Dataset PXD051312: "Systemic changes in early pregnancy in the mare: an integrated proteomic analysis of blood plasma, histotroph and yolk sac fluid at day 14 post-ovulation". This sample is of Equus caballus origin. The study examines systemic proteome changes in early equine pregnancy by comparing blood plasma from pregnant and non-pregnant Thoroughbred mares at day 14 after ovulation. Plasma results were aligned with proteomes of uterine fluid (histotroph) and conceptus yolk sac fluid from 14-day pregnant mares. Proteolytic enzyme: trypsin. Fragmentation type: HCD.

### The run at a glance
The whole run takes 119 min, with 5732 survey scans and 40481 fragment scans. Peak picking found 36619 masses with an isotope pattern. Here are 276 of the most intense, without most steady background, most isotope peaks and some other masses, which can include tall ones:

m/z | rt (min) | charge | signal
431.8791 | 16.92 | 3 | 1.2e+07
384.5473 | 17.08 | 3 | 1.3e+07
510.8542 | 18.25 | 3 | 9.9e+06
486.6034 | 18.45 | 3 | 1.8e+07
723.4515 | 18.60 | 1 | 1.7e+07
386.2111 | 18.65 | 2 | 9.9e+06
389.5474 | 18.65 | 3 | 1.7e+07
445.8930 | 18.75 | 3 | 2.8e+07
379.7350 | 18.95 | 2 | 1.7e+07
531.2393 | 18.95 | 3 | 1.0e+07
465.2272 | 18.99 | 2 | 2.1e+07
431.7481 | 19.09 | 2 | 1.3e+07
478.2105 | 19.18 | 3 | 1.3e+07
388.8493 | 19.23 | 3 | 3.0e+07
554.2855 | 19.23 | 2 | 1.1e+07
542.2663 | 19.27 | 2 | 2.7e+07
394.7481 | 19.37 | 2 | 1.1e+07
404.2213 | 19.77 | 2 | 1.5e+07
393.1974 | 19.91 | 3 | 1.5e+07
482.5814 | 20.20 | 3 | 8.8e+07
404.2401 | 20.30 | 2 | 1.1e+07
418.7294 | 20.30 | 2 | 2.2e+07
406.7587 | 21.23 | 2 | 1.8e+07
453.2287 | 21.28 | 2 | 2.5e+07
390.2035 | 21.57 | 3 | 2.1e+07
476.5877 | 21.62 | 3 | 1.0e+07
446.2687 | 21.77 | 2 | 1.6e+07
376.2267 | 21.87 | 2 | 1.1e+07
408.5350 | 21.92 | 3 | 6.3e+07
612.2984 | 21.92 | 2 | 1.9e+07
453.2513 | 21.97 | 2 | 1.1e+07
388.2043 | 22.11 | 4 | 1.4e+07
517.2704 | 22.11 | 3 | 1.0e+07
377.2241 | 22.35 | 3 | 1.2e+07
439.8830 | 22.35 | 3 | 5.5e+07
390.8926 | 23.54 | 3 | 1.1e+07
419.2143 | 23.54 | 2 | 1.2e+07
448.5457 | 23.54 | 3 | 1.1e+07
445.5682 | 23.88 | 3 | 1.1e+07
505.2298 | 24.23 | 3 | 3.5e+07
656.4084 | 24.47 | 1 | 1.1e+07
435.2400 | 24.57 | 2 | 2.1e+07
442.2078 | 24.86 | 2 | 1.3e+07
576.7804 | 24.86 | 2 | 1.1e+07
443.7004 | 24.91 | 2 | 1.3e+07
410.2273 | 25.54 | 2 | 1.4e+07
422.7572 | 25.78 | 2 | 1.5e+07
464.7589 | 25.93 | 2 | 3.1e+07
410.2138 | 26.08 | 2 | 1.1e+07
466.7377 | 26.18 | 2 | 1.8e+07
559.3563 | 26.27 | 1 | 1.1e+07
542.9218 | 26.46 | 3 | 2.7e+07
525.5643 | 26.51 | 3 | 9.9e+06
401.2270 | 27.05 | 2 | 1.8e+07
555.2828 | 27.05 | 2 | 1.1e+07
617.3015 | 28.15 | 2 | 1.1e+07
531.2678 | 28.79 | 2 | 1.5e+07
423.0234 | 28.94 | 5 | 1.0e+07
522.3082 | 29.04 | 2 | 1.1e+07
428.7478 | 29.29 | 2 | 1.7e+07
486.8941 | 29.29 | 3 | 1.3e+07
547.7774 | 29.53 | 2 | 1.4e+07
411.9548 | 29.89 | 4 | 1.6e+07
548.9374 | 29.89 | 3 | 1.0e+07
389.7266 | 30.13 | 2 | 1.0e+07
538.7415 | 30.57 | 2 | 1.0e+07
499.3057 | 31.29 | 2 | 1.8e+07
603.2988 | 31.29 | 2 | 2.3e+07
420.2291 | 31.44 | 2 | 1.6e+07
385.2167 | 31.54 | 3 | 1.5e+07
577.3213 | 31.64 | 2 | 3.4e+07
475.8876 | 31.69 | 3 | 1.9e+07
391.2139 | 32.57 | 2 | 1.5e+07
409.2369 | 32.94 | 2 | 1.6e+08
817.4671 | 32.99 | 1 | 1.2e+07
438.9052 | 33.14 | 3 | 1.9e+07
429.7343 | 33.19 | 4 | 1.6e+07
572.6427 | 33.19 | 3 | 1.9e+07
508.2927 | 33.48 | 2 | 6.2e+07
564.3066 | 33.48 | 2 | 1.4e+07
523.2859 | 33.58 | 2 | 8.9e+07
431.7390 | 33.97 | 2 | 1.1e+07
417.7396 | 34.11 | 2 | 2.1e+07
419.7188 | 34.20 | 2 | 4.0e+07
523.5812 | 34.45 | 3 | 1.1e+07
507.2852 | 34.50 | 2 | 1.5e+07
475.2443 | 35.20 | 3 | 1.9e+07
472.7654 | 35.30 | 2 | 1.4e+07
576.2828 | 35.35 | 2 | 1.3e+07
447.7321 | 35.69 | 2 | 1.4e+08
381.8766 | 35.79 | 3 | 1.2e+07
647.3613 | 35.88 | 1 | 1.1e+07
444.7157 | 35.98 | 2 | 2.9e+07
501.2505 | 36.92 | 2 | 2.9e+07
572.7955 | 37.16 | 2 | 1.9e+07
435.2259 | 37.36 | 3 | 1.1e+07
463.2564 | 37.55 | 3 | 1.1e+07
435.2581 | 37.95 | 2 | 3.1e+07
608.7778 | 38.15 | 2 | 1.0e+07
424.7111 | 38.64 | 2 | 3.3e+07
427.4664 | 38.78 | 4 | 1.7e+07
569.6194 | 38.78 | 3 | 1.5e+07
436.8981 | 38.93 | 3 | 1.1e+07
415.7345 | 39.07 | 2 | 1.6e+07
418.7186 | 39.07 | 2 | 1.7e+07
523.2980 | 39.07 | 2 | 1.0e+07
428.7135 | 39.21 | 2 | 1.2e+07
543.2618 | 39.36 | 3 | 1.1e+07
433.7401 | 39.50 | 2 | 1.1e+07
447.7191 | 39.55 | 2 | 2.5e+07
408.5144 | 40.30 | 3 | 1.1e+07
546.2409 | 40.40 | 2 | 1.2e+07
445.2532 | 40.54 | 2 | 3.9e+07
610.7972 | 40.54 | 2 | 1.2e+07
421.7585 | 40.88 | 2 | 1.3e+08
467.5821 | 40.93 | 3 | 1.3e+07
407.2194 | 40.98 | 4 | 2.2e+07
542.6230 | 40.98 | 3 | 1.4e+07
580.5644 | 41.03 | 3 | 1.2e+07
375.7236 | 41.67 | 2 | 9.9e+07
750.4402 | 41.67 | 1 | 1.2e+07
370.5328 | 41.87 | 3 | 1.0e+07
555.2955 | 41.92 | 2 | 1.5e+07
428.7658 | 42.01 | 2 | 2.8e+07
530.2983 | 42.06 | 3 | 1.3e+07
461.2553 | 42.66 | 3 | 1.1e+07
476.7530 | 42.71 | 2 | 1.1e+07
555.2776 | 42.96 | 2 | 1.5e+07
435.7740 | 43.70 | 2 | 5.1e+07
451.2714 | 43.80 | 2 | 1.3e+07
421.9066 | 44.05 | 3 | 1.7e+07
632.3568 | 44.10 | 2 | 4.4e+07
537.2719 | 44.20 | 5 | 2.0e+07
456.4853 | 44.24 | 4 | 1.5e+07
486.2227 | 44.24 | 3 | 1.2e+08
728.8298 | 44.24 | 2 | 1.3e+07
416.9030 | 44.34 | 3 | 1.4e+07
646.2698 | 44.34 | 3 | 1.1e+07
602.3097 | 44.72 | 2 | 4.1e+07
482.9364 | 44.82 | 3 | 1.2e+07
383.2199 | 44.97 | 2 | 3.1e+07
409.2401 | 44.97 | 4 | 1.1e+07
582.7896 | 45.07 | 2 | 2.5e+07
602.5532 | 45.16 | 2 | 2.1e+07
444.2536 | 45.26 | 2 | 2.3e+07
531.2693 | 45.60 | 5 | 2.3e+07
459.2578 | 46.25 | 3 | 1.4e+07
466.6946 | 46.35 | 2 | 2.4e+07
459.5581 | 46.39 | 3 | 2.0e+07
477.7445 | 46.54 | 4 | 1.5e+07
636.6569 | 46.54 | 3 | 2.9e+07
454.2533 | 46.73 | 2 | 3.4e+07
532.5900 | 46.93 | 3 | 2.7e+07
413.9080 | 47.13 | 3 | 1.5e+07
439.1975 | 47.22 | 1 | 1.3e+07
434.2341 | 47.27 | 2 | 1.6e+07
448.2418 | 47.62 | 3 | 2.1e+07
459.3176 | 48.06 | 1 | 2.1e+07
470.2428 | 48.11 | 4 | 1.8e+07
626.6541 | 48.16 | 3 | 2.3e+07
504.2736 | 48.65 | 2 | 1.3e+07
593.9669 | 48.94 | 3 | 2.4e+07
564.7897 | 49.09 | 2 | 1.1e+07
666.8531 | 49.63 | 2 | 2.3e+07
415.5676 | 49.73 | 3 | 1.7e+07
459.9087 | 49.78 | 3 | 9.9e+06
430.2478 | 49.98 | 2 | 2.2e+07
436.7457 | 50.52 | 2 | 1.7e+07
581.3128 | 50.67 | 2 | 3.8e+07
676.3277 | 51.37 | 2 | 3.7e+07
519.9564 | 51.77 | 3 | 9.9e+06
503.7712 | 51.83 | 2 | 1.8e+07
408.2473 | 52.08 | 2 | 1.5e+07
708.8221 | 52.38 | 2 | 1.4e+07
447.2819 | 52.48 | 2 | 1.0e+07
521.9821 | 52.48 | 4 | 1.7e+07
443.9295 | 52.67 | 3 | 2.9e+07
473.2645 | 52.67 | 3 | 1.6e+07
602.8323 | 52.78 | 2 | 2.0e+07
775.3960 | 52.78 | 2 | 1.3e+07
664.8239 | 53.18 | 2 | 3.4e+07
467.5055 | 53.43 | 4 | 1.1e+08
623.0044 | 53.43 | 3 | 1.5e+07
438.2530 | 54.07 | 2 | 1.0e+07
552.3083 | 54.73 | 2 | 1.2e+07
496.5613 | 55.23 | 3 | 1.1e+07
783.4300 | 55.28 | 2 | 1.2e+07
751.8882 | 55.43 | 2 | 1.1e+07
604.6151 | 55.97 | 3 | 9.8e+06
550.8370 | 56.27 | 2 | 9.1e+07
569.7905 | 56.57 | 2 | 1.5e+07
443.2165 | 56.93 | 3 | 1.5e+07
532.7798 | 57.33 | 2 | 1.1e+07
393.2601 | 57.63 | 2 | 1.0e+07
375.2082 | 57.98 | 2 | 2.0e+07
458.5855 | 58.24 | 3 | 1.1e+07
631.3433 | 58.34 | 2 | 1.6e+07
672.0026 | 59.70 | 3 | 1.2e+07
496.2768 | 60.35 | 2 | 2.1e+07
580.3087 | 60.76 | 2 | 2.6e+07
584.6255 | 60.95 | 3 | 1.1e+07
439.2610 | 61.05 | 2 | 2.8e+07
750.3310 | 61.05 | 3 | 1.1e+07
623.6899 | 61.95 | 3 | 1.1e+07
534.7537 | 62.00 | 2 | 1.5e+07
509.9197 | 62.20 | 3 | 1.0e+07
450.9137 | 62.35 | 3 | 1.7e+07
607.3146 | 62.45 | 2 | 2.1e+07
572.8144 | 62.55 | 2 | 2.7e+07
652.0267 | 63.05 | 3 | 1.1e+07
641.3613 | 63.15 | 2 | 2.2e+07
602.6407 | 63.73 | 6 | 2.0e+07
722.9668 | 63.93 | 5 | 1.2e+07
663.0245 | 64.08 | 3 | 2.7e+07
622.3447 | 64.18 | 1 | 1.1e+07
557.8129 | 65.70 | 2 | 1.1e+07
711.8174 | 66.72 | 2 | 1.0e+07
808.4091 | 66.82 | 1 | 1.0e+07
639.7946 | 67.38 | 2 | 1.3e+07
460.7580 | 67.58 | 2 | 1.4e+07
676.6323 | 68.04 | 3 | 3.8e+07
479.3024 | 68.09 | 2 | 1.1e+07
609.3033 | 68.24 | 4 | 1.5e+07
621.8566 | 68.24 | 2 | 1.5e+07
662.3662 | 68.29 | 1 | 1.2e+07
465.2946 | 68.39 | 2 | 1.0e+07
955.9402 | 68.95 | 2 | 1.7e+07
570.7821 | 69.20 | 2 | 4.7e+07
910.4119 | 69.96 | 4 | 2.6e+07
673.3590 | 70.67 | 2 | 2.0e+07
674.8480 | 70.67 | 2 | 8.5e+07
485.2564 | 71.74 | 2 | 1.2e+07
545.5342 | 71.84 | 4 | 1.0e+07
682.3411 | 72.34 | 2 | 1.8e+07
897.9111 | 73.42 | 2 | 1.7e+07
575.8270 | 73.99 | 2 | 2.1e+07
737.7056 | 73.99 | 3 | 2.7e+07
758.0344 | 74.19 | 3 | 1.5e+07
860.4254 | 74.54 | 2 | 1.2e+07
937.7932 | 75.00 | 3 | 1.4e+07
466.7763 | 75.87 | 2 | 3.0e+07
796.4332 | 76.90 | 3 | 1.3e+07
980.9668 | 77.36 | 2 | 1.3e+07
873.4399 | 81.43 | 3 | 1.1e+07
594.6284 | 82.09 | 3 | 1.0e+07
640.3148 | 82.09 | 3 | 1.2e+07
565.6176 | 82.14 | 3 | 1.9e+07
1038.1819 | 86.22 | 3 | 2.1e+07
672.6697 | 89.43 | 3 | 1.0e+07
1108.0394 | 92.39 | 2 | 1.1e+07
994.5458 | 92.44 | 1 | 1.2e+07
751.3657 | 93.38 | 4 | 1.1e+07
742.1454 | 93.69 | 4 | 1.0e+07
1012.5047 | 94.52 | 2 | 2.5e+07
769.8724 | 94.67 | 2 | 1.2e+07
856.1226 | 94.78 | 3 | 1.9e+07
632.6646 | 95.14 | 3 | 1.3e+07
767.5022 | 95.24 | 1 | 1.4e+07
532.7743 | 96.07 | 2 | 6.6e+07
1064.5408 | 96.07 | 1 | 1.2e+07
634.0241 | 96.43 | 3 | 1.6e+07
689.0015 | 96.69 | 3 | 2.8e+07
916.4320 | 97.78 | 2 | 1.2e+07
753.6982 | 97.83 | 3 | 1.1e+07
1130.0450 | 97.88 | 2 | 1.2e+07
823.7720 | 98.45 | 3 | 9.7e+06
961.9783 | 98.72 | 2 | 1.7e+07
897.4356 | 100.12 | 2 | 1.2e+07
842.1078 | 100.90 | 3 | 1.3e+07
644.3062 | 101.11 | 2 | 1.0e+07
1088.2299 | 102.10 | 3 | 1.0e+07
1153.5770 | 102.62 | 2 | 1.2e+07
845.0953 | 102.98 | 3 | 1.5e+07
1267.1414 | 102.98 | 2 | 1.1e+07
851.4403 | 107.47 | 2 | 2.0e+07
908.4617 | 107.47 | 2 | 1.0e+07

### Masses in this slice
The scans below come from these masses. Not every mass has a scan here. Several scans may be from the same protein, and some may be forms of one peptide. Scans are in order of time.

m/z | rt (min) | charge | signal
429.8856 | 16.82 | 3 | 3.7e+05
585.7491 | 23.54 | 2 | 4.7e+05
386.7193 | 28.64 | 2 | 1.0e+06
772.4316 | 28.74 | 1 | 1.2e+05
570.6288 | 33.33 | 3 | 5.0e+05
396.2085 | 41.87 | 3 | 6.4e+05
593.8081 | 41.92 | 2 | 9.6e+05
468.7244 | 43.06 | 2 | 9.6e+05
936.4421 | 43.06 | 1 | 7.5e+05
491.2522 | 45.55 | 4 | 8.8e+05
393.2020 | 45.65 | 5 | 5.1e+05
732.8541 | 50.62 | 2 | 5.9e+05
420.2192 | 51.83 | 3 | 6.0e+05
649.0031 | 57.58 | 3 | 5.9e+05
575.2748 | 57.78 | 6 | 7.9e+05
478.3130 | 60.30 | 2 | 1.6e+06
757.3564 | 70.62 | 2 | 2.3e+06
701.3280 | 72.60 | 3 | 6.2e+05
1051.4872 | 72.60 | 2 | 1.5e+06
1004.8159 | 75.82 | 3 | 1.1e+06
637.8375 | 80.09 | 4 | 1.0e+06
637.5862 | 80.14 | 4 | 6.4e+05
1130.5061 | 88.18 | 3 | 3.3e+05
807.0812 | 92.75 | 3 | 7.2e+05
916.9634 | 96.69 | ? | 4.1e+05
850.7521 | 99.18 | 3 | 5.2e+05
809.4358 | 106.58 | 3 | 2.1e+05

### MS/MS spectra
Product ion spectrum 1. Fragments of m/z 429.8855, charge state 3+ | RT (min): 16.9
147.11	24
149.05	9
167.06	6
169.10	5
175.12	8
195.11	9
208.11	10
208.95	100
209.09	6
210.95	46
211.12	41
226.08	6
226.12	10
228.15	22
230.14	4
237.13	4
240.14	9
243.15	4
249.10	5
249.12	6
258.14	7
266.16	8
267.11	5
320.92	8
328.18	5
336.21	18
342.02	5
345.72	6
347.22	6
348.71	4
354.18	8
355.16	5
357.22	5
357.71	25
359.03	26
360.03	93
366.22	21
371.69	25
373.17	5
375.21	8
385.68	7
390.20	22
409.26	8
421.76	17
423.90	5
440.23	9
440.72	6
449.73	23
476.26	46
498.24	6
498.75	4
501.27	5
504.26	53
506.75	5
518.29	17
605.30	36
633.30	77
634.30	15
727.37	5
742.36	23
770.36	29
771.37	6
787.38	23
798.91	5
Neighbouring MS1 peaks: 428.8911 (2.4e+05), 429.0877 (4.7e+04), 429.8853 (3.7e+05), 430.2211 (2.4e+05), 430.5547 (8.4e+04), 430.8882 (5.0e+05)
Rank 1: ARFEEHKNEK
How sure: 99%
From: NADH dehydrogenase [ubiquinone] 1 beta subcomplex subunit 9 (NDUFB9, F7CIH7)
Peaks accounted for:
b5	633.30
b4	504.26
a4	476.26
b2-NH3	211.12
a5	605.30
b6	770.36
y1	147.11
b7++	449.73
a6	742.36
b2	228.15
y3	390.20
y4	518.29
b3	375.21
b6++	385.68
y2-H2O	258.14
b8-NH3++	498.24
a3	347.22
b7-H2O++	440.72
b8++	506.75
y4-NH3	501.27
y3-NH3	373.17
y5++	328.18

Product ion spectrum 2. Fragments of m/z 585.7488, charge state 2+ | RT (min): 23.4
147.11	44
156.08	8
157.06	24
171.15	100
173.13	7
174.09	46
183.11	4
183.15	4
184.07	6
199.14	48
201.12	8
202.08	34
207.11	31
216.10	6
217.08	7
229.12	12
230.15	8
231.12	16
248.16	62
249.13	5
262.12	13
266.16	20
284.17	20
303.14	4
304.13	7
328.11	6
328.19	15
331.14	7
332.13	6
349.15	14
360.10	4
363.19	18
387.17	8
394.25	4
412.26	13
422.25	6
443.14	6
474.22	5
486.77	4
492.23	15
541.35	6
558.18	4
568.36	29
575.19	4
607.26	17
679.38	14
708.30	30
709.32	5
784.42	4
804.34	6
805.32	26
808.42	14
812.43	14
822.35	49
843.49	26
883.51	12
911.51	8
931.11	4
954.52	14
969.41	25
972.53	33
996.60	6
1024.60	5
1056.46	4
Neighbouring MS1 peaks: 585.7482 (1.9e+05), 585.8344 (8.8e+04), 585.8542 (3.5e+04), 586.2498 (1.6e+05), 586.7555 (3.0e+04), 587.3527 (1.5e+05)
Rank 1: NSFNTDEDTK
How sure: 99%
From: UTP--glucose-1-phosphate uridylyltransferase (UGP2, A0A9L0SRU3)
Peaks accounted for:
y2	248.16
y7	822.35
a2	174.09
y1	147.11
b2	202.08
y6	708.30
y7-NH3	805.32
y8	969.41
y3	363.19
y5	607.26
y4	492.23
b3	349.15
int(FN)	262.12
y2-H2O	230.15
b3-H2O	331.14
int(TD)	217.08
y5++	304.13
int(NT)	216.10
b2-H2O	184.07
y7-H2O	804.34
b3-NH3	332.13
y4-H2O	474.22
int(DED)	360.10
y9	1056.46

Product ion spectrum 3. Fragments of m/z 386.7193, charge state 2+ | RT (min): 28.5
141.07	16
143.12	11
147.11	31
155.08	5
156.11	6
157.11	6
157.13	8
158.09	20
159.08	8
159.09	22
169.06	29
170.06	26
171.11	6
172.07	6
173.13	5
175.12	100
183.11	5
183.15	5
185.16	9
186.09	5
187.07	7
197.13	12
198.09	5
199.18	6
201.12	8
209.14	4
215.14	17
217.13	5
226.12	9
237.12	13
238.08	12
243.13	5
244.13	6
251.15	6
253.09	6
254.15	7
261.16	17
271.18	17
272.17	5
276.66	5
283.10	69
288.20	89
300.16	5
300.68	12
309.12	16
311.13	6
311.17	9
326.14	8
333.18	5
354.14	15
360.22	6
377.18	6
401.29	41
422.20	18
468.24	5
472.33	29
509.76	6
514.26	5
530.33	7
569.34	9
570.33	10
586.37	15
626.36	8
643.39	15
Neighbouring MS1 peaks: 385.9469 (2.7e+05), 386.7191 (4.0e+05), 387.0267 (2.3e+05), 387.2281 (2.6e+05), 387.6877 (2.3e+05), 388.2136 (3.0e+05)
Rank 1: EGNALLR
How sure: 99%
From: Small ribosomal subunit protein uS4 (RPS9, A0A9L0RA62)
Peaks accounted for:
y1	175.12
y2	288.20
b3-H2O	283.10
y3	401.29
y4	472.33
b2-H2O	169.06
y1-NH3	158.09
y2-NH3	271.18
b4-H2O	354.14
y6	643.39
y5	586.37
y5-NH3	569.34
a2	159.08
y6-NH3	626.36
b2	187.07
int(GN)	172.07
y1-H2O	157.11
int(NA)	186.09

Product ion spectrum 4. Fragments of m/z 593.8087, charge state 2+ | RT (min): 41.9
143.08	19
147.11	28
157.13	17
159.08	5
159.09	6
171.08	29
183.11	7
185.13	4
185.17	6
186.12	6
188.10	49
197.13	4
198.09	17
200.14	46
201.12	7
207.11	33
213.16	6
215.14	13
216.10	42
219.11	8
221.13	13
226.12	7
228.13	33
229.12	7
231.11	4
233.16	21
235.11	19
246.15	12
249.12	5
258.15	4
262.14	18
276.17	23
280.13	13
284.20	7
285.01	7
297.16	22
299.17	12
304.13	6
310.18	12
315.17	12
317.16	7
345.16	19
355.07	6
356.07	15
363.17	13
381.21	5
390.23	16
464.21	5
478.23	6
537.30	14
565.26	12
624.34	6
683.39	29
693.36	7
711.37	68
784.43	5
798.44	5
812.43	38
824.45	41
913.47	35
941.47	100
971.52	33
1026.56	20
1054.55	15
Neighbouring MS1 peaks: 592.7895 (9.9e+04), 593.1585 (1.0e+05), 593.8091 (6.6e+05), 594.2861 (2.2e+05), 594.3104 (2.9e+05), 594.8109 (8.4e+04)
Rank 1: NTFISSFKDK
How sure: 99%
From: Plastin 1 (PLS1, F7C0E6)
Peaks accounted for:
y6	711.37
a2	188.10
b2	216.10
y7	824.45
y8	971.52
y1	147.11
b3-H2O	345.16
y2	262.14
b2-H2O	198.09
y3	390.23
y9-H2O	1054.55
y4	537.30
b3	363.17
y6-H2O	693.36
y5	624.34

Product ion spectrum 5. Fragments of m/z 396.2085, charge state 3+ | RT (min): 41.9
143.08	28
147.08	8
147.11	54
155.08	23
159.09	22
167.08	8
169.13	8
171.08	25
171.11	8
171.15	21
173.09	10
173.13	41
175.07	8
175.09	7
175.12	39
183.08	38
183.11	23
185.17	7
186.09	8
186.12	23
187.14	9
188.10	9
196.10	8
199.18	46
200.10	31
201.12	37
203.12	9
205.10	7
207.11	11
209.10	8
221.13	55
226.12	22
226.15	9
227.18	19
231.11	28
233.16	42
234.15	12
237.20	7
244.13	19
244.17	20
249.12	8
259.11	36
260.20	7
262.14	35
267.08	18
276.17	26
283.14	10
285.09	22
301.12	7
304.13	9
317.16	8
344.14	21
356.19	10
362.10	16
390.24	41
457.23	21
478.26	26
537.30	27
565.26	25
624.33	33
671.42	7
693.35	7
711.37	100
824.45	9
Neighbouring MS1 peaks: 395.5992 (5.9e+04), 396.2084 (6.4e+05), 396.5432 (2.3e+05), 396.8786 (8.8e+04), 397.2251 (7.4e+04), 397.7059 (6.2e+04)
Same neutral mass as scan 4, at another charge and at about the same time. Recurring here: scan 4's y1, y2, y3, y4, y5, y6 and y7.
Rank 1: NTFISSFKDK
How sure: 99%
From: Plastin 1 (PLS1, F7C0E6)
Peaks accounted for:
y6	711.37
y1	147.11
y3	390.24
y2	262.14
y5	624.33
y4	537.30
y2-H2O	244.13
y6++	356.19
a2	188.10
y7	824.45
y6-H2O	693.35

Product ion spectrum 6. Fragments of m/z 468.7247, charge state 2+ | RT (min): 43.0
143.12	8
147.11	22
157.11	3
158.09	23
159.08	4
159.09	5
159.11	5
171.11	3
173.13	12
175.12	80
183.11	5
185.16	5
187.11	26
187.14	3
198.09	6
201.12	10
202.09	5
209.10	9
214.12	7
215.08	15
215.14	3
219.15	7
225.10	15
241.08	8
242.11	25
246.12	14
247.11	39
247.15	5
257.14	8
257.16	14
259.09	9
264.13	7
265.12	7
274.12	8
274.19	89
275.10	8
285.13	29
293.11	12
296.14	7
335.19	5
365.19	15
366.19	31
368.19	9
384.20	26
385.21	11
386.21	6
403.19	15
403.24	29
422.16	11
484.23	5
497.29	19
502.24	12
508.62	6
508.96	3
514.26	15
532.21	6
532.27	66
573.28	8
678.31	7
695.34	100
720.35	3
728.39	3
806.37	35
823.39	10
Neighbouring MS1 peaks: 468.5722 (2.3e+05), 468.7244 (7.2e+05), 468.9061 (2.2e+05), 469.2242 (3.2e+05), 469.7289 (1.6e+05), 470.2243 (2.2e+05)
Rank 1: [Acetyl]-AQYEEVR
How sure: 99%
From: Thioredoxin domain-containing protein 17 (TXNDC17, A0A9L0RY71)
Peaks accounted for:
y5	695.34
y2	274.19
y1	175.12
y4	532.27
y6-NH3	806.37
b2	242.11
y1-NH3	158.09
y6-H2O++	403.19
y4-H2O	514.26
y2-NH3	257.16
int(YE)	293.11
int(YEE)	422.16
y6	823.39
int(EE)	259.09
int(YE-H2O)	275.10
int(EE-H2O)	241.08
int(YE-CO)	265.12
a2	214.12
y5-NH3	678.31
y3-NH3	386.21
y1-H2O	157.11

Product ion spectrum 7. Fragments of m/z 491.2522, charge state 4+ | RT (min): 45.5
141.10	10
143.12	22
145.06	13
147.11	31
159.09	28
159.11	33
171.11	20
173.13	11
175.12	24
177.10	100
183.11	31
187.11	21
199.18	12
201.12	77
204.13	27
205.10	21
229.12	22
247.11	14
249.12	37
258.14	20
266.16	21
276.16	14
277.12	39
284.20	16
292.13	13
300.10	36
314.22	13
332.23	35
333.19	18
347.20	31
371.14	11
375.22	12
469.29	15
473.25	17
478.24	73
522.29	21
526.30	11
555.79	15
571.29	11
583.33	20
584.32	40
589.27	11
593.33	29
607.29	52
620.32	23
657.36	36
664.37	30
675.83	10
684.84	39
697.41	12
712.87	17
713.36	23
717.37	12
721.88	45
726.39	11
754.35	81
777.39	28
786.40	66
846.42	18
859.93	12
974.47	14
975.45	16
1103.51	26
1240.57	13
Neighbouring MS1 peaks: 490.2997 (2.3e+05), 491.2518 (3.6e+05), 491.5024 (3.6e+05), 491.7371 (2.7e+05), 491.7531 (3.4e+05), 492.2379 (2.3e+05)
Rank 1: VSGFEEFNRAVEQHKGK
How sure: 99%
From: Thioredoxin domain-containing protein 17 (TXNDC17, A0A9L0RY71)
Peaks accounted for:
y13++	786.40
y12++	721.88
y11++	657.36
y3	332.23
a2	159.11
y1	147.11
y13-H2O++	777.39
y2	204.13
y12-NH3++	713.36
b2	187.11
y12-H2O++	712.87
y4	469.29
y3-H2O	314.22
int(SGF)	292.13
y14++	859.93
y6	726.39
Apparently also in the isolation window: EGMAAFVEK (2+, m/z 491.24): y3 375.22, y4 522.29, y5 593.33, y6 664.37

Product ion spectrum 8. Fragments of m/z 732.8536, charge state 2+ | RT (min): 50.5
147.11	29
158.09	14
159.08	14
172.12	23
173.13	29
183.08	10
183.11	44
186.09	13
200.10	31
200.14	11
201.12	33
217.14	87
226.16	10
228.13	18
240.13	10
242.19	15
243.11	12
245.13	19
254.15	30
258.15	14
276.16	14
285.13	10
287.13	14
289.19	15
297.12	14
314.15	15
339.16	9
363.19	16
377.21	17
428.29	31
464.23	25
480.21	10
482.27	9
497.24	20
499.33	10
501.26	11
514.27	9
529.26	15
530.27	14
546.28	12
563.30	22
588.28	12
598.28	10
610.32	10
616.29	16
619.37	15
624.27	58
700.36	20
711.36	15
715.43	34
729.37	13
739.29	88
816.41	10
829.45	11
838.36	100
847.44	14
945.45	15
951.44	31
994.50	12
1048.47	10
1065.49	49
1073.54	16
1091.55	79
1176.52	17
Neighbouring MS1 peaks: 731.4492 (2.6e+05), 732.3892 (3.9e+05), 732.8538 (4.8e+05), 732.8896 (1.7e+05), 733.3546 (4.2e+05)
Rank 1: LSAQNLVDC[Carbamidomethyl]STEK
How sure: 99%
From: Cathepsin S (CTSS, F6VUW2)
Peaks accounted for:
y7	838.36
y6	739.29
y5	624.27
y9	1065.49
b2-H2O	183.11
b2	201.12
y8	951.44
int(AQ)	200.10
b3-H2O	254.15
y1	147.11
a2	173.13
y4	464.23
b5-NH3	497.24
int(NL)	228.13
y3	377.21
y10-NH3	1176.52
int(AQN)	314.15
y2	276.16
int(SAQ)	287.13
y2-H2O	258.15
int(SA)	159.08
y10-H2O++	588.28
int(QN)	243.11
int(NL-CO)	200.14
y9-NH3	1048.47
b6-NH3	610.32
b5	514.27

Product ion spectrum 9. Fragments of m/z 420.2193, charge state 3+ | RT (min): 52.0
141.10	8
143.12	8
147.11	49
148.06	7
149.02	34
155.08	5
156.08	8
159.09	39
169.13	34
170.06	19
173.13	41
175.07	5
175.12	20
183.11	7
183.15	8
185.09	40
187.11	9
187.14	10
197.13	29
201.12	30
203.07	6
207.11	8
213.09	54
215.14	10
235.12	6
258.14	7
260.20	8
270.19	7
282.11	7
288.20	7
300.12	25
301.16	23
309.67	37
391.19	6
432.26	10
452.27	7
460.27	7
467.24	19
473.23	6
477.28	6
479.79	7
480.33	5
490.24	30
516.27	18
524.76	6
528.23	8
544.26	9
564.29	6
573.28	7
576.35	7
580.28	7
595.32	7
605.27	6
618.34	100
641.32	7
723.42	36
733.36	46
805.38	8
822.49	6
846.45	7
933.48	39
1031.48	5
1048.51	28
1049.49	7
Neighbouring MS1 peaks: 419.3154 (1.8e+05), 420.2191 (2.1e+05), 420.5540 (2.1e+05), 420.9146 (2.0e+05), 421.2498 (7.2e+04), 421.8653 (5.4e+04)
Rank 1: LPDSLDWREK
How sure: 99%
From: Cathepsin S (CTSS, F6VUW2)
Peaks accounted for:
y4	618.34
int(PD)	213.09
y1	147.11
y5	733.36
int(SL-CO)	173.13
int(PD-CO)	185.09
y7	933.48
immonium W	159.09
y4++	309.67
int(SL)	201.12
y8	1048.51
int(PDS)	300.12
y4-NH3++	301.16
y7++	467.24
y3	432.26
int(PDSLD)	528.23
a2	183.15
b6	641.32
y2-H2O	258.14
int(PDS-H2O)	282.11
y9++	573.28
int(SL-H2O)	183.11
y6	846.45
y9-H2O++	564.29
int(DS)	203.07
y8++	524.76
y8-NH3	1031.48
int(DS-CO)	175.07

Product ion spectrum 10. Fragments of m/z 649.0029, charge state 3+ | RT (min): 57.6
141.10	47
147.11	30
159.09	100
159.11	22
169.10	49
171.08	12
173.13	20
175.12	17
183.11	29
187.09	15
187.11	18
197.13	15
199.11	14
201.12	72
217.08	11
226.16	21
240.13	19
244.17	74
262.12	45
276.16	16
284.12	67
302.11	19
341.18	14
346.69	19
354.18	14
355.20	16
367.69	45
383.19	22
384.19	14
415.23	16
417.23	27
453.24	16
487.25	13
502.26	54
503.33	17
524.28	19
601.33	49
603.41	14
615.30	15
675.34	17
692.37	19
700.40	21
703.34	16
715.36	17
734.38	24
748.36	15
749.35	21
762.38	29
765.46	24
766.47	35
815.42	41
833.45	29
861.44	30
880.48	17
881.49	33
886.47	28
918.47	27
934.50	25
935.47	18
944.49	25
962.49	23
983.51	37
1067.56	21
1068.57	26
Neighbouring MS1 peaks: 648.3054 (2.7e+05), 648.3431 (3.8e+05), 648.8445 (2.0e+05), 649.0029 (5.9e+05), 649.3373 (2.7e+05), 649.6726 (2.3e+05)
Rank 1: LGC[Carbamidomethyl]RQFVTPADVVSGNPK
How sure: 99%
From: Plastin 1 (PLS1, F7C0E6)
Peaks accounted for:
y2	244.17
int(PAD)	284.12
y5	502.26
y6	601.33
y8	815.42
y10	983.51
y1	147.11
b7	861.44
a7	833.45
b6	762.38
y9	886.47
a8	934.50
a6	734.38
b8	962.49
int(PADV)	383.19
y7	700.40
y2-H2O	226.16
y4	415.23
b5	615.30
y3-NH3	341.18
b4	487.25

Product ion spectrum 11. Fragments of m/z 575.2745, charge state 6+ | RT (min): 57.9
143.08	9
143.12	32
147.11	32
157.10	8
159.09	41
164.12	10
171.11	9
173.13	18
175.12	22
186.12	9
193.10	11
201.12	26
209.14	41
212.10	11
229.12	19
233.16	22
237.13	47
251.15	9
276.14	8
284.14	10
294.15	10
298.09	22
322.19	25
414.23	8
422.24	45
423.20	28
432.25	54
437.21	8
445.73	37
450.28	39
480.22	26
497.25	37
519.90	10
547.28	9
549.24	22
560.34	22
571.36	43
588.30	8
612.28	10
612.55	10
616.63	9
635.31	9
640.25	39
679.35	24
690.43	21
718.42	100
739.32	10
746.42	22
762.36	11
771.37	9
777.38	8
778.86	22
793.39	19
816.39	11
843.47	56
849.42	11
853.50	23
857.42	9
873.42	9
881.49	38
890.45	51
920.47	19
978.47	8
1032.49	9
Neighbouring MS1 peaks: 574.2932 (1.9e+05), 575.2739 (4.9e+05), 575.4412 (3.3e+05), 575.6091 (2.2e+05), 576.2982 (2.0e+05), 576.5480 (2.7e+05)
Rank 1: HVGEGC[Carbamidomethyl]VFIHC[Carbamidomethyl]QVGERPYWKDPNNDFRK as its M+2 isotope
How sure: 85%
From: Thioredoxin domain-containing protein 17 (TXNDC17, A0A9L0RY71)
Peaks accounted for:
y7	890.45
b2	237.13
a2	209.14
immonium W	159.09
y3	450.28
b6	640.25
y7++	445.73
y1	147.11
b4	423.20
b5	480.22
y5	679.35
y6	793.39
b13++	762.36
b4++	212.10
b7	739.32
b3	294.15
y7-NH3	873.42
b19+++	771.37
b3-H2O	276.14
y7-NH3++	437.21

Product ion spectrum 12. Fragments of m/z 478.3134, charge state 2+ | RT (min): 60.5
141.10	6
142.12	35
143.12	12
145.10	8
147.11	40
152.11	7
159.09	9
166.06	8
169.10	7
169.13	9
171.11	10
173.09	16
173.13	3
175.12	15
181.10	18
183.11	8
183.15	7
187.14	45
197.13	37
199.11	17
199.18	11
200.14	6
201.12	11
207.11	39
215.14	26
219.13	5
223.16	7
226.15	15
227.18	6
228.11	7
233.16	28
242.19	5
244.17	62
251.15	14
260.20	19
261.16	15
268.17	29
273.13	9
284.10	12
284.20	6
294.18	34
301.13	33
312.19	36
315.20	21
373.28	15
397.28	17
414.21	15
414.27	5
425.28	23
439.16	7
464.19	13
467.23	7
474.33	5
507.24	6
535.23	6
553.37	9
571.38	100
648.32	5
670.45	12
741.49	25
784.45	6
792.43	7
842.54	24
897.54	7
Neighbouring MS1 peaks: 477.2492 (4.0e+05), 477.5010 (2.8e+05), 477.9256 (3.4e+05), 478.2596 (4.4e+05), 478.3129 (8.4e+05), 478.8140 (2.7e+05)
Rank 1: ITAVPTLLK
How sure: 99%
From: Thioredoxin domain-containing protein 17 (TXNDC17, A0A9L0RY71)
Peaks accounted for:
y5	571.38
a2	187.14
y1	147.11
b2-H2O	197.13
int(PTL)	312.19
int(PTL-H2O)	294.18
b3-H2O	268.17
b2	215.14
y7	741.49
y8	842.54
int(PTLL)	425.28
y2	260.20
y3	373.28
y6	670.45
y5-H2O	553.37
y4	474.33
y2-H2O	242.19

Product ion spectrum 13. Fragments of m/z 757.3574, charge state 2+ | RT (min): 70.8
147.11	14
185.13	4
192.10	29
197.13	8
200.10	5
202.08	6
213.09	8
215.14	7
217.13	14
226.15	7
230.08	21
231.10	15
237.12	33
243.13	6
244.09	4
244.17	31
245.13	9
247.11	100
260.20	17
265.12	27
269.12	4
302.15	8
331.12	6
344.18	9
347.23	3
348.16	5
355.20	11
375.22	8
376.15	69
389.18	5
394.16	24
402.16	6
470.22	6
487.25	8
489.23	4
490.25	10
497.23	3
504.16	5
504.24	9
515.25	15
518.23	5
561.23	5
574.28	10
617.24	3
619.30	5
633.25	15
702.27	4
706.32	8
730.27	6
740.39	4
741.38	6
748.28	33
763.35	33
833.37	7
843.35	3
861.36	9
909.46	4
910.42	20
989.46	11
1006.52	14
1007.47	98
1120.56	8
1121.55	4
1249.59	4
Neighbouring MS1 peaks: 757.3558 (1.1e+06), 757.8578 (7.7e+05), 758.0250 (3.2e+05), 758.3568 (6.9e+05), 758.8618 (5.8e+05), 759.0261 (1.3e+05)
Rank 1: YTELPFGSEDDLK
How sure: 99%
From: Cathepsin S (CTSS, F6VUW2)
Peaks accounted for:
b2-H2O	247.11
y9	1007.47
b3-H2O	376.15
a2	237.12
y7	763.35
b2	265.12
b3	394.16
y8	910.42
y2	260.20
int(TE)	231.10
int(PFGSED)	633.25
y1	147.11
int(PF-CO)	217.13
y9-H2O	989.46
y4	490.25
int(PF)	245.13
y9++	504.24
int(TEL)	344.18
int(PFG)	302.15
y3	375.22
int(TE-H2O)	213.09
int(ELPF)	487.25
y6	706.32
y10	1120.56
int(EL-CO)	215.14
int(EL)	243.13
int(PFGS)	389.18
int(PFGSE)	518.23
y5	619.30
y11	1249.59
b4-H2O	489.23

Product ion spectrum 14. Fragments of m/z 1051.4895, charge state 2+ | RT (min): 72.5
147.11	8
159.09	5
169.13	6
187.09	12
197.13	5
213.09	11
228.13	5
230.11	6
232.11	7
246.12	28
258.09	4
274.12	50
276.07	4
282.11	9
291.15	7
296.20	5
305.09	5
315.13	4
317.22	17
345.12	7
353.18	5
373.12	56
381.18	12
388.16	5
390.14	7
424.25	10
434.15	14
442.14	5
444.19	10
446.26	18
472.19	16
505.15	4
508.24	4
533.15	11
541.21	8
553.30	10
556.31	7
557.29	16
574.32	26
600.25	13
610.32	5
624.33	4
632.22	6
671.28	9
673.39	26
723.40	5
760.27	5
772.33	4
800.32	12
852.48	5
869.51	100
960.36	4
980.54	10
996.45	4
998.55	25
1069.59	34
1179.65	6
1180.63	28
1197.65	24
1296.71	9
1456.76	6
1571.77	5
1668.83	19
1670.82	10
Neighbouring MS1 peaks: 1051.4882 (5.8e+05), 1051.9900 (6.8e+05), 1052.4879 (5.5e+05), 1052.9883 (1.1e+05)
Rank 1: SWC[Carbamidomethyl]PDC[Carbamidomethyl]VQAEPVVQEGLK
How sure: 99%
From: Thioredoxin domain-containing protein 17 (TXNDC17, A0A9L0RY71)
Peaks accounted for:
y8	869.51
int(C[Carbamidomethyl]PD)	373.12
b2	274.12
y10	1069.59
a2	246.12
y11-NH3	1180.63
y5	574.32
y6	673.39
y9	998.55
y11	1197.65
y15	1668.83
y4	446.26
y3	317.22
int(PDC[Carbamidomethyl]V)	472.19
y5-NH3	557.29
b3	434.15
int(PDC[Carbamidomethyl]VQ)	600.25
int(C[Carbamidomethyl]PDC[Carbamidomethyl])	533.15
int(PD)	213.09
int(PVVQ)	424.25
int(PVVQE)	553.30
y9-H2O	980.54
y12	1296.71
int(PDC[Carbamidomethyl]VQA)	671.28
y1	147.11
y5-H2O	556.31
int(PV-CO)	169.13
y11-H2O	1179.65
y13	1456.76
int(VQ)	228.13
int(PVVQEG)	610.32
immonium W	159.09
int(PVV)	296.20
int(PV)	197.13
y8-NH3	852.48
y14	1571.77
int(C[Carbamidomethyl]VQ)	388.16
int(QEG)	315.13
int(C[Carbamidomethyl]P)	258.09
int(DC[Carbamidomethyl])	276.07

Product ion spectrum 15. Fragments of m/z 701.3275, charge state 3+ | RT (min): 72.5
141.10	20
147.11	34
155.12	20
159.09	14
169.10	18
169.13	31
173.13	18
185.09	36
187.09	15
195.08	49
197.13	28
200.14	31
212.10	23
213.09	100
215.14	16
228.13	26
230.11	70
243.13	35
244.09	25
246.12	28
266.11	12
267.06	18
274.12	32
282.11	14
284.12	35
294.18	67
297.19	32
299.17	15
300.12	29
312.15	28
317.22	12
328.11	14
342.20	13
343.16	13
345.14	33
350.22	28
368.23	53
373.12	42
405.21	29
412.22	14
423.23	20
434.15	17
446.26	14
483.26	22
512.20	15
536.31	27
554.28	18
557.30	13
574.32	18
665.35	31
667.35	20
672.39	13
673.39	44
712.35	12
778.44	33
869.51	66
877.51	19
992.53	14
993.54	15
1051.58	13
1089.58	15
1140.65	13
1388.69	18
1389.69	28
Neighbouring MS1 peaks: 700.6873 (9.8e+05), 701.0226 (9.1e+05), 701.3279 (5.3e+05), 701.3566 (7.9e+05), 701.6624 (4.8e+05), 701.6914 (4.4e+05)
The same neutral mass as scan 14, in a different charge state and at about the same time. Recurring here: that scan's b2, b3, y1, y3, y4, y5, y6 and y8.
Rank 1: SWC[Carbamidomethyl]PDC[Carbamidomethyl]VQAEPVVQEGLK
How sure: 90%
From: Thioredoxin domain-containing protein 17 (TXNDC17, A0A9L0RY71)
Peaks accounted for:
y8	869.51
y6	673.39
y1	147.11
b2	274.12
a2	246.12
y5	574.32
b3	434.15
y4	446.26
immonium W	159.09
y5-NH3	557.30
y10-H2O	1051.58
y3	317.22
Apparently also in the isolation window: TQDPAKAPDSPDVLEIEFK (3+, m/z 700.69): b2 230.11, y2 294.18, b3 345.14, y3 423.23, y4 536.31, y5 665.35, y6 778.44, y7 877.51, y8 992.53, y9 1089.58, y12 1388.69

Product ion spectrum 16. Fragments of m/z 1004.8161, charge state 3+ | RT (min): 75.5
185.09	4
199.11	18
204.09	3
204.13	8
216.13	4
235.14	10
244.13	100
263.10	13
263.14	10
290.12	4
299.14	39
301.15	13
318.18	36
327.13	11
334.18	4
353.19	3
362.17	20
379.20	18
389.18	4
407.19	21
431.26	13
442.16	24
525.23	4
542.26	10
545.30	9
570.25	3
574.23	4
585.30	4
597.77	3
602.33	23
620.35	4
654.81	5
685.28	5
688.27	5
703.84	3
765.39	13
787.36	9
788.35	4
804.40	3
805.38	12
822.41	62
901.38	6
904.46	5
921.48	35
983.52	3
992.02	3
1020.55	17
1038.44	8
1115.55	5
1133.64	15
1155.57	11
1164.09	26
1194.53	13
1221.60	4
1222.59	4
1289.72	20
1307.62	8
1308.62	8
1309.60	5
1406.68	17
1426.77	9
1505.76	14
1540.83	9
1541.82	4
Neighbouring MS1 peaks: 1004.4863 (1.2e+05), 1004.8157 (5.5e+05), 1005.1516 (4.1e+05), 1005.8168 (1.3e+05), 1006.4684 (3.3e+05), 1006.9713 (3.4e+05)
Rank 1: SGVYYDPSC[Carbamidomethyl]TQNVNHGVLVVGYGNLNGK as its M+1 isotope
How sure: 99%
From: Cathepsin S (CTSS, F6VUW2)
Peaks accounted for:
b3	244.13
y8	822.41
int(YY-CO)	299.14
y3	318.18
y9	921.48
y22++	1164.09
int(YYD)	442.16
y6	602.33
b4	407.19
y13	1289.72
a4	379.20
y10	1020.55
y11	1133.64
y7	765.39
y4	431.26
y3-NH3	301.15
y8-NH3	805.38
y22-NH3++	1155.57
int(YY)	327.13
a5	542.26
int(VY-CO)	235.14
int(VY)	263.14
y5	545.30
y14	1426.77
y15	1540.83
y2	204.13
y9-NH3	904.46
int(PSC[Carbamidomethyl]TQN)	688.27
y21++	1115.55
b6	685.28
int(PSC[Carbamidomethyl]TQ)	574.23
y6-NH3	585.30
int(PS)	185.09
y4++	216.13
b4-H2O	389.18
y23++	1221.60
y19++	992.02
b5	570.25
y19-NH3++	983.52

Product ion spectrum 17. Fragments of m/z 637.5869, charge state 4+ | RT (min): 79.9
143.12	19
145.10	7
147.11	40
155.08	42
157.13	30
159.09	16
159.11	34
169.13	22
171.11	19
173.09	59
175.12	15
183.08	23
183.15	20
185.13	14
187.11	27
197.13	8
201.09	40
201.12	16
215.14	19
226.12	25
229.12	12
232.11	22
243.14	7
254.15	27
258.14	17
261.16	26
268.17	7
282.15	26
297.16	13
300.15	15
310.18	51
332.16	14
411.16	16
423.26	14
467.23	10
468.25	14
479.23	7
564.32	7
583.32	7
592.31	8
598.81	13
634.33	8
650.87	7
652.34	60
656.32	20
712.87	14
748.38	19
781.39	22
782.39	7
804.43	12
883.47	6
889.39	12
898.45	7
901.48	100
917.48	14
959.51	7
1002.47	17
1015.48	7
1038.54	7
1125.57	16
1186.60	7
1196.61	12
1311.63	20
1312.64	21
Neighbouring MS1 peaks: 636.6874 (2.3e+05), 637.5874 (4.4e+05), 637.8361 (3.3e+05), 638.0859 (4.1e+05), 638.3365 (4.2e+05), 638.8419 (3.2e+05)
Rank 1: EAVANKGPVSVAIDASHPSFFLYK
How sure: 99%
From: Cathepsin S (CTSS, F6VUW2)
Peaks accounted for:
y7	901.48
b7-H2O	652.34
a2	173.09
y2	310.18
int(GP)	155.08
b2	201.09
y1	147.11
int(VS-CO)	159.11
int(AI-CO)	157.13
int(VS)	187.11
int(GPV)	254.15
int(FL)	261.16
b3-H2O	282.15
b2-H2O	183.08
int(PV-CO)	169.13
y11 13C	1312.64
y11	1311.63
y11++	656.32
y13++	748.38
int(AV-CO)	143.12
int(AV)	171.11
int(SVA)	258.14
int(DASH)	411.16
y9	1125.57
int(ID-CO)	201.12
b3	300.15
y12++	712.87
int(PSF)	332.16
int(AI)	185.13
y3	423.26
b10-H2O++	468.25
y10++	598.81
y6	804.43
y10	1196.61
int(ID)	229.12
b5-H2O	467.23
int(PSFFL)	592.31
int(PV)	197.13
y8	1038.54
int(PSFF)	479.23
y7-H2O	883.47

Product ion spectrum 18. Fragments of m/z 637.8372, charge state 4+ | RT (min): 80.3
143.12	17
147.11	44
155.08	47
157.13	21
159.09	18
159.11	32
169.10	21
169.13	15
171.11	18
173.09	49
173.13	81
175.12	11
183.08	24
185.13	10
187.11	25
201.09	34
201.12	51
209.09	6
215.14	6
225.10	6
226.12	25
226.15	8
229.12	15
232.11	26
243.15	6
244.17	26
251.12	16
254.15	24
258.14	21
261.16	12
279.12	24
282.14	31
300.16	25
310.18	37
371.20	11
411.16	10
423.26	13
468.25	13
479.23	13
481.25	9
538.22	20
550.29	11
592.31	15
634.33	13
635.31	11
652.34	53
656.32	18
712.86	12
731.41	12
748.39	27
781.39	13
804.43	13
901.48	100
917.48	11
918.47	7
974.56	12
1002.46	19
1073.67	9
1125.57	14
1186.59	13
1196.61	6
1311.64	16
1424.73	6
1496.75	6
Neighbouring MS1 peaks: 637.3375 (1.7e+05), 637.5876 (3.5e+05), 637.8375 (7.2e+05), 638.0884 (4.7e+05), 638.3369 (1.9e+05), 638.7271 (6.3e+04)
Rank 1: EAVANKGPVSVAIDASHPSFFLYK as its M+1 isotope
How sure: 99%
From: Cathepsin S (CTSS, F6VUW2)
Peaks accounted for:
y7	901.48
b7-H2O	652.34
int(ID-CO)	201.12
a2	173.09
int(GP)	155.08
y1	147.11
y2	310.18
b2	201.09
int(VS-CO)	159.11
b3-H2O	282.14
y13++	748.39
b3	300.16
int(VS)	187.11
int(GPV)	254.15
b2-H2O	183.08
int(AI-CO)	157.13
int(SVA)	258.14
int(VS-H2O)	169.10
int(AV)	171.11
y11++	656.32
int(AV-CO)	143.12
y11	1311.64
int(PSFFL)	592.31
int(ID)	229.12
y9	1125.57
y6	804.43
int(PSFF)	479.23
y3	423.26
b10-H2O++	468.25
y12++	712.86
int(FL)	261.16
int(AI)	185.13
int(DASH)	411.16
int(SH)	225.10
int(NK)	243.15
y12	1424.73
y10	1196.61

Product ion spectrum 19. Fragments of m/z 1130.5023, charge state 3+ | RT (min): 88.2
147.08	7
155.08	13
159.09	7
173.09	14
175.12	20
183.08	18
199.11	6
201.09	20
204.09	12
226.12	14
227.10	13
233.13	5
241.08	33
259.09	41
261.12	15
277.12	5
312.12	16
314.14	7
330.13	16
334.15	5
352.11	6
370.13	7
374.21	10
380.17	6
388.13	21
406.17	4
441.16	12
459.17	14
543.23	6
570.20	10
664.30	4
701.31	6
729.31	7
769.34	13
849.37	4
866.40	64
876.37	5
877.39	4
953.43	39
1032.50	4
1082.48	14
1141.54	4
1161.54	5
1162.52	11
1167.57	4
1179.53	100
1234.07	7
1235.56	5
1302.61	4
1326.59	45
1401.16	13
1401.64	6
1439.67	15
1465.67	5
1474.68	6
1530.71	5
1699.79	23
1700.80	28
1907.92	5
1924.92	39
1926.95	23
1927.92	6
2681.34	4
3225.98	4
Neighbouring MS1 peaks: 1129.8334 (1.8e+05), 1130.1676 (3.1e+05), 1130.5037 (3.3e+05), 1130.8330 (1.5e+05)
Rank 1: EAEEEFWYNQHPQPYIFPESPGGTSYER as its M+2 isotope
How sure: 98%
From: NADH dehydrogenase [ubiquinone] 1 beta subcomplex subunit 9 (NDUFB9, F7CIH7)
Peaks accounted for:
y11	1179.53
y8	866.40
y12	1326.59
int(EE)	259.09
y17	1924.92
y9	953.43
int(EE-H2O)	241.08
y15 13C	1700.80
y15	1699.79
int(EEE)	388.13
b2	201.09
y1	175.12
b2-H2O	183.08
b3-H2O	312.12
b3	330.13
int(PY)	261.12
y13	1439.67
a2	173.09
b4	459.17
y10	1082.48
int(PQ)	226.12
y7	769.34
int(PE)	227.10
int(PG)	155.08
b4-H2O	441.16
b5-H2O	570.20
int(PYI)	374.21
int(PES)	314.14
immonium W	159.09
y21++	1234.07
int(EEE-H2O)	370.13
int(PE-CO)	199.11
int(NQH)	380.17
int(YNQH)	543.23
int(PY-CO)	233.13
int(EF)	277.12
y8-NH3	849.37

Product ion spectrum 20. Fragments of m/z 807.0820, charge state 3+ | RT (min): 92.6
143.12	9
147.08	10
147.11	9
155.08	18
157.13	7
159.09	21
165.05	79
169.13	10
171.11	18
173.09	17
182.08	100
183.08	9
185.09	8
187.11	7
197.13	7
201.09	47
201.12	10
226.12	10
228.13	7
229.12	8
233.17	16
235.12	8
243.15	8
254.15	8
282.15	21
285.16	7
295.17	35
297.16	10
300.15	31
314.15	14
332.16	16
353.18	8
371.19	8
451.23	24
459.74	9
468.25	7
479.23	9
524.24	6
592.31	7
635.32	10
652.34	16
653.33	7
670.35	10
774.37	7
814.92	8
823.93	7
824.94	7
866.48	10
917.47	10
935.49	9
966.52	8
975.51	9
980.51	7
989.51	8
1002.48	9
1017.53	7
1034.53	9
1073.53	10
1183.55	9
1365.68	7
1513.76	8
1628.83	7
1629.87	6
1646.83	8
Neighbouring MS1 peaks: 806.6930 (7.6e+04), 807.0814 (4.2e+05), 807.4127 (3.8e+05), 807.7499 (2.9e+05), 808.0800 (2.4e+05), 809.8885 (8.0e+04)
Relative to scan 17, this peptide measures about 128.09 Da lighter. Shared peaks include scan 17's b2 and b3. Moved by the same mass: scan 17's y2 to 182.08 (y1 here), y3 to 295.17 (y2 here), y11 to 1183.55 (y10 here).
Rank 1: EAVANKGPVSVAIDASHPSFFLY
How sure: 90%
From: Cathepsin S (CTSS, F6VUW2)
Peaks accounted for:
y1	182.08
b2	201.09
y2	295.17
b3	300.15
b3-H2O	282.15
int(AV)	171.11
int(GP)	155.08
a2	173.09
b7-H2O	652.34
int(PSF)	332.16
b7	670.35
int(ID-CO)	201.12
b9	866.48
int(PV-CO)	169.13
int(PSFF)	479.23
int(AV-CO)	143.12
b2-H2O	183.08
b10-H2O	935.49
y10	1183.55
int(HP)	235.12
b17-H2O++	814.92
b4-H2O	353.18
int(GPV)	254.15
int(NK)	243.15
int(ID)	229.12
int(PS)	185.09
b4	371.19
b20++	989.51
b17-H2O	1628.83
b10-H2O++	468.25
b20-H2O++	980.51
b7-NH3	653.33
int(VS)	187.11
int(PSFFL)	592.31
b17++	823.93
int(VAN)	285.16
int(PV)	197.13

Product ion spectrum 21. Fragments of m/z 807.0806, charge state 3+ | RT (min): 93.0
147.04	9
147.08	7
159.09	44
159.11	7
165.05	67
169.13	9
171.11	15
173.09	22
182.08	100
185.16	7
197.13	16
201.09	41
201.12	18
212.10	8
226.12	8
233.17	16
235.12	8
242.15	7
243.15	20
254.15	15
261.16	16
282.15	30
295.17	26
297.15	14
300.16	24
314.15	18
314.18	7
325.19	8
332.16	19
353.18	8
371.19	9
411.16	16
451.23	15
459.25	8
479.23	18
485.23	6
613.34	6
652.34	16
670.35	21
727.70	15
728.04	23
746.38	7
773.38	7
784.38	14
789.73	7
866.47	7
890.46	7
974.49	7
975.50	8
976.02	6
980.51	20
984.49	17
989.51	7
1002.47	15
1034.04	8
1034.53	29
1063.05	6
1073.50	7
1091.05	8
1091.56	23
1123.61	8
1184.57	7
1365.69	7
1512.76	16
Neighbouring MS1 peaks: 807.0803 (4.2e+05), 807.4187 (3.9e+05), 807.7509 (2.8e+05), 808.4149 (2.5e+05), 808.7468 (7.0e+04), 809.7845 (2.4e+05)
The same precursor as scan 20 and at about the same time. The peaks in common include that scan's b2, b3, b4, b7, b9, b20++, y1 and y2.
Rank 1: EAVANKGPVSVAIDASHPSFFLY
How sure: 99%
From: Cathepsin S (CTSS, F6VUW2)
Peaks accounted for:
y1	182.08
b2	201.09
b3-H2O	282.15
y2	295.17
b3	300.16
a2	173.09
b7	670.35
b20-H2O++	980.51
int(PSF)	332.16
int(PSF-H2O)	314.15
int(PSFF)	479.23
int(DASH)	411.16
b7-H2O	652.34
int(GPV)	254.15
b4	371.19
b4-H2O	353.18
b12	1123.61
b20++	989.51
b9	866.47
y6	773.38
int(ANK)	314.18
b16-H2O++	746.38
int(AVA)	242.15
b6	613.34
b21++	1063.05
b5	485.23

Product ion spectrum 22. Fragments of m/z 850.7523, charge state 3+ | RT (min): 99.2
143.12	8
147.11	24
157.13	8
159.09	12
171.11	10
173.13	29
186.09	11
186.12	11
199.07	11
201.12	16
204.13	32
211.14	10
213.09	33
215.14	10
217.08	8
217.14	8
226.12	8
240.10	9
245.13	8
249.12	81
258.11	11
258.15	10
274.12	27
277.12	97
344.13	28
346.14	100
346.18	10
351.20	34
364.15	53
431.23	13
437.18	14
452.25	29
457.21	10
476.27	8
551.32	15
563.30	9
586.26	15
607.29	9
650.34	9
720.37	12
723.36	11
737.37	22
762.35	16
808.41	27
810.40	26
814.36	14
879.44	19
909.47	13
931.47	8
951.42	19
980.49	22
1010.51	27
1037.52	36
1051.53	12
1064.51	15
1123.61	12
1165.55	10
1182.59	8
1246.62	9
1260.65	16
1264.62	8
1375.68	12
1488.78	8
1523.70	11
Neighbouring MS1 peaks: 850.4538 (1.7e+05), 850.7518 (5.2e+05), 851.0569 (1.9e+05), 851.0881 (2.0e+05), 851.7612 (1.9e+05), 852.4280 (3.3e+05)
Rank 1: FESIPDMLELDHLTVSGDVTFGK
How sure: 99%
From: UTP--glucose-1-phosphate uridylyltransferase (UGP2, A0A9L0SRU3)
Peaks accounted for:
b3-H2O	346.14
b2	277.12
a2	249.12
b3	364.15
y19++	1037.52
y3	351.20
int(PD)	213.09
y2	204.13
y4	452.25
int(SI-CO)	173.13
int(PDM)	344.13
y10	1010.51
y8	810.40
y1	147.11
int(SI)	201.12
y12	1260.65
y5	551.32
int(PDMLE)	586.26
y9	909.47
y11	1123.61
y13	1375.68
y7	723.36
int(ES-H2O)	199.07
y2-H2O	186.12
int(LT)	215.14
int(IPDM)	457.21
int(IP)	211.14
int(ML)	245.13
y17++	931.47
int(ES)	217.08
int(ML-CO)	217.14
y14	1488.78

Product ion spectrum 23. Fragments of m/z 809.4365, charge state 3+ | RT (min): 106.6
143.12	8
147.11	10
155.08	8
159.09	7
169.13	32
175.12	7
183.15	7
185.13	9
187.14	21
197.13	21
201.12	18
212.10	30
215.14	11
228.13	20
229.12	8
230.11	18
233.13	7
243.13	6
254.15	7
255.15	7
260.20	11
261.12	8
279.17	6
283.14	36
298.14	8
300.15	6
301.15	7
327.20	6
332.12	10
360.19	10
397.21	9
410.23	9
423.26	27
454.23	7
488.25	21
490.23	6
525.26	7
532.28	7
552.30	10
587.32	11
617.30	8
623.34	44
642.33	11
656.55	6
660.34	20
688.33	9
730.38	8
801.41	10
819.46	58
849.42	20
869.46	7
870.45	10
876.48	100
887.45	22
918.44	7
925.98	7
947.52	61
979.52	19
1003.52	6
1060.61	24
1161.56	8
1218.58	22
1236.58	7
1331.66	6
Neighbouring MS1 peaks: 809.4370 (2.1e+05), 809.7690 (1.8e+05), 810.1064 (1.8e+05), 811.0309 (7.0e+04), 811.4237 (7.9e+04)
Rank 1: unidentified

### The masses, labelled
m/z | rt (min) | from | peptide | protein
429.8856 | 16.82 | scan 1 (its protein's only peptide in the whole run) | ARFEEHKNEK | NDUFB9 (rests on one peptide)
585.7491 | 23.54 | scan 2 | NSFNTDEDTK | UGP2
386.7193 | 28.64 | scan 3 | EGNALLR | RPS9
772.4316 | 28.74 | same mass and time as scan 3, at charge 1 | EGNALLR | RPS9
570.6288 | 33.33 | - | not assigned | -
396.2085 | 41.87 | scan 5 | NTFISSFKDK | PLS1
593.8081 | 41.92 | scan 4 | NTFISSFKDK | PLS1
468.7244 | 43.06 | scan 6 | [Acetyl]-AQYEEVR | TXNDC17
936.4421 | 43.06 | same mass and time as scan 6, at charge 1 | [Acetyl]-AQYEEVR | TXNDC17
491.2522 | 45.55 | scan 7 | VSGFEEFNRAVEQHKGK | TXNDC17
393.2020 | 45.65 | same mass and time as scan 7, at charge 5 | VSGFEEFNRAVEQHKGK | TXNDC17
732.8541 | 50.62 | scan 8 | LSAQNLVDC[Carbamidomethyl]STEK | CTSS
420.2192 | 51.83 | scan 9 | LPDSLDWREK | CTSS
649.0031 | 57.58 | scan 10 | LGC[Carbamidomethyl]RQFVTPADVVSGNPK | PLS1
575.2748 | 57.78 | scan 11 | HVGEGC[Carbamidomethyl]VFIHC[Carbamidomethyl]QVGERPYWKDPNNDFRK as its M+2 isotope | TXNDC17
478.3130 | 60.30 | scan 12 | ITAVPTLLK | TXNDC17
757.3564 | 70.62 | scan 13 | YTELPFGSEDDLK | CTSS
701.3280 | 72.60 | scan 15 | SWC[Carbamidomethyl]PDC[Carbamidomethyl]VQAEPVVQEGLK | TXNDC17
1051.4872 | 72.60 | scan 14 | SWC[Carbamidomethyl]PDC[Carbamidomethyl]VQAEPVVQEGLK | TXNDC17
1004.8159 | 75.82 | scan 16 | SGVYYDPSC[Carbamidomethyl]TQNVNHGVLVVGYGNLNGK as its M+1 isotope | CTSS
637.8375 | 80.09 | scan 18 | EAVANKGPVSVAIDASHPSFFLYK as its M+1 isotope | CTSS
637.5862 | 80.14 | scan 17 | EAVANKGPVSVAIDASHPSFFLYK | CTSS
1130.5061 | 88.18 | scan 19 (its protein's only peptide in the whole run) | EAEEEFWYNQHPQPYIFPESPGGTSYER as its M+2 isotope | NDUFB9 (rests on one peptide)
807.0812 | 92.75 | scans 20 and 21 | EAVANKGPVSVAIDASHPSFFLY | CTSS
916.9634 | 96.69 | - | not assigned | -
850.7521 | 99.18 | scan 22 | FESIPDMLELDHLTVSGDVTFGK | UGP2
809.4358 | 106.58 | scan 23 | not assigned | -

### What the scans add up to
- Scans 1 and 19: 2 peptides of NADH dehydrogenase [ubiquinone] 1 beta subcomplex subunit 9 (NDUFB9, F7CIH7). These scans cover residues 46-55 and 66-93 of its 179 residues.
- Scans 2 and 22: 2 peptides of UTP--glucose-1-phosphate uridylyltransferase (UGP2, A0A9L0SRU3). These scans cover residues 187-196 and 470-492 of its 532 residues.
- Scans 4, 5 and 10: 2 peptides of Plastin 1 (PLS1, F7C0E6). These scans cover residues 346-363 and 544-553 of its 637 residues.
- Scans 6, 7, 11, 12, 14 and 15: 5 peptides of Thioredoxin domain-containing protein 17 (TXNDC17, A0A9L0RY71). These scans cover residues 2-25, 41-86 and 90-98 of its 161 residues.
- Scans 8, 9, 13, 16, 17, 18, 20 and 21: 6 peptides of Cathepsin S (CTSS, F6VUW2). These scans cover residues 116-125, 163-175 and 228-292 of its 332 residues.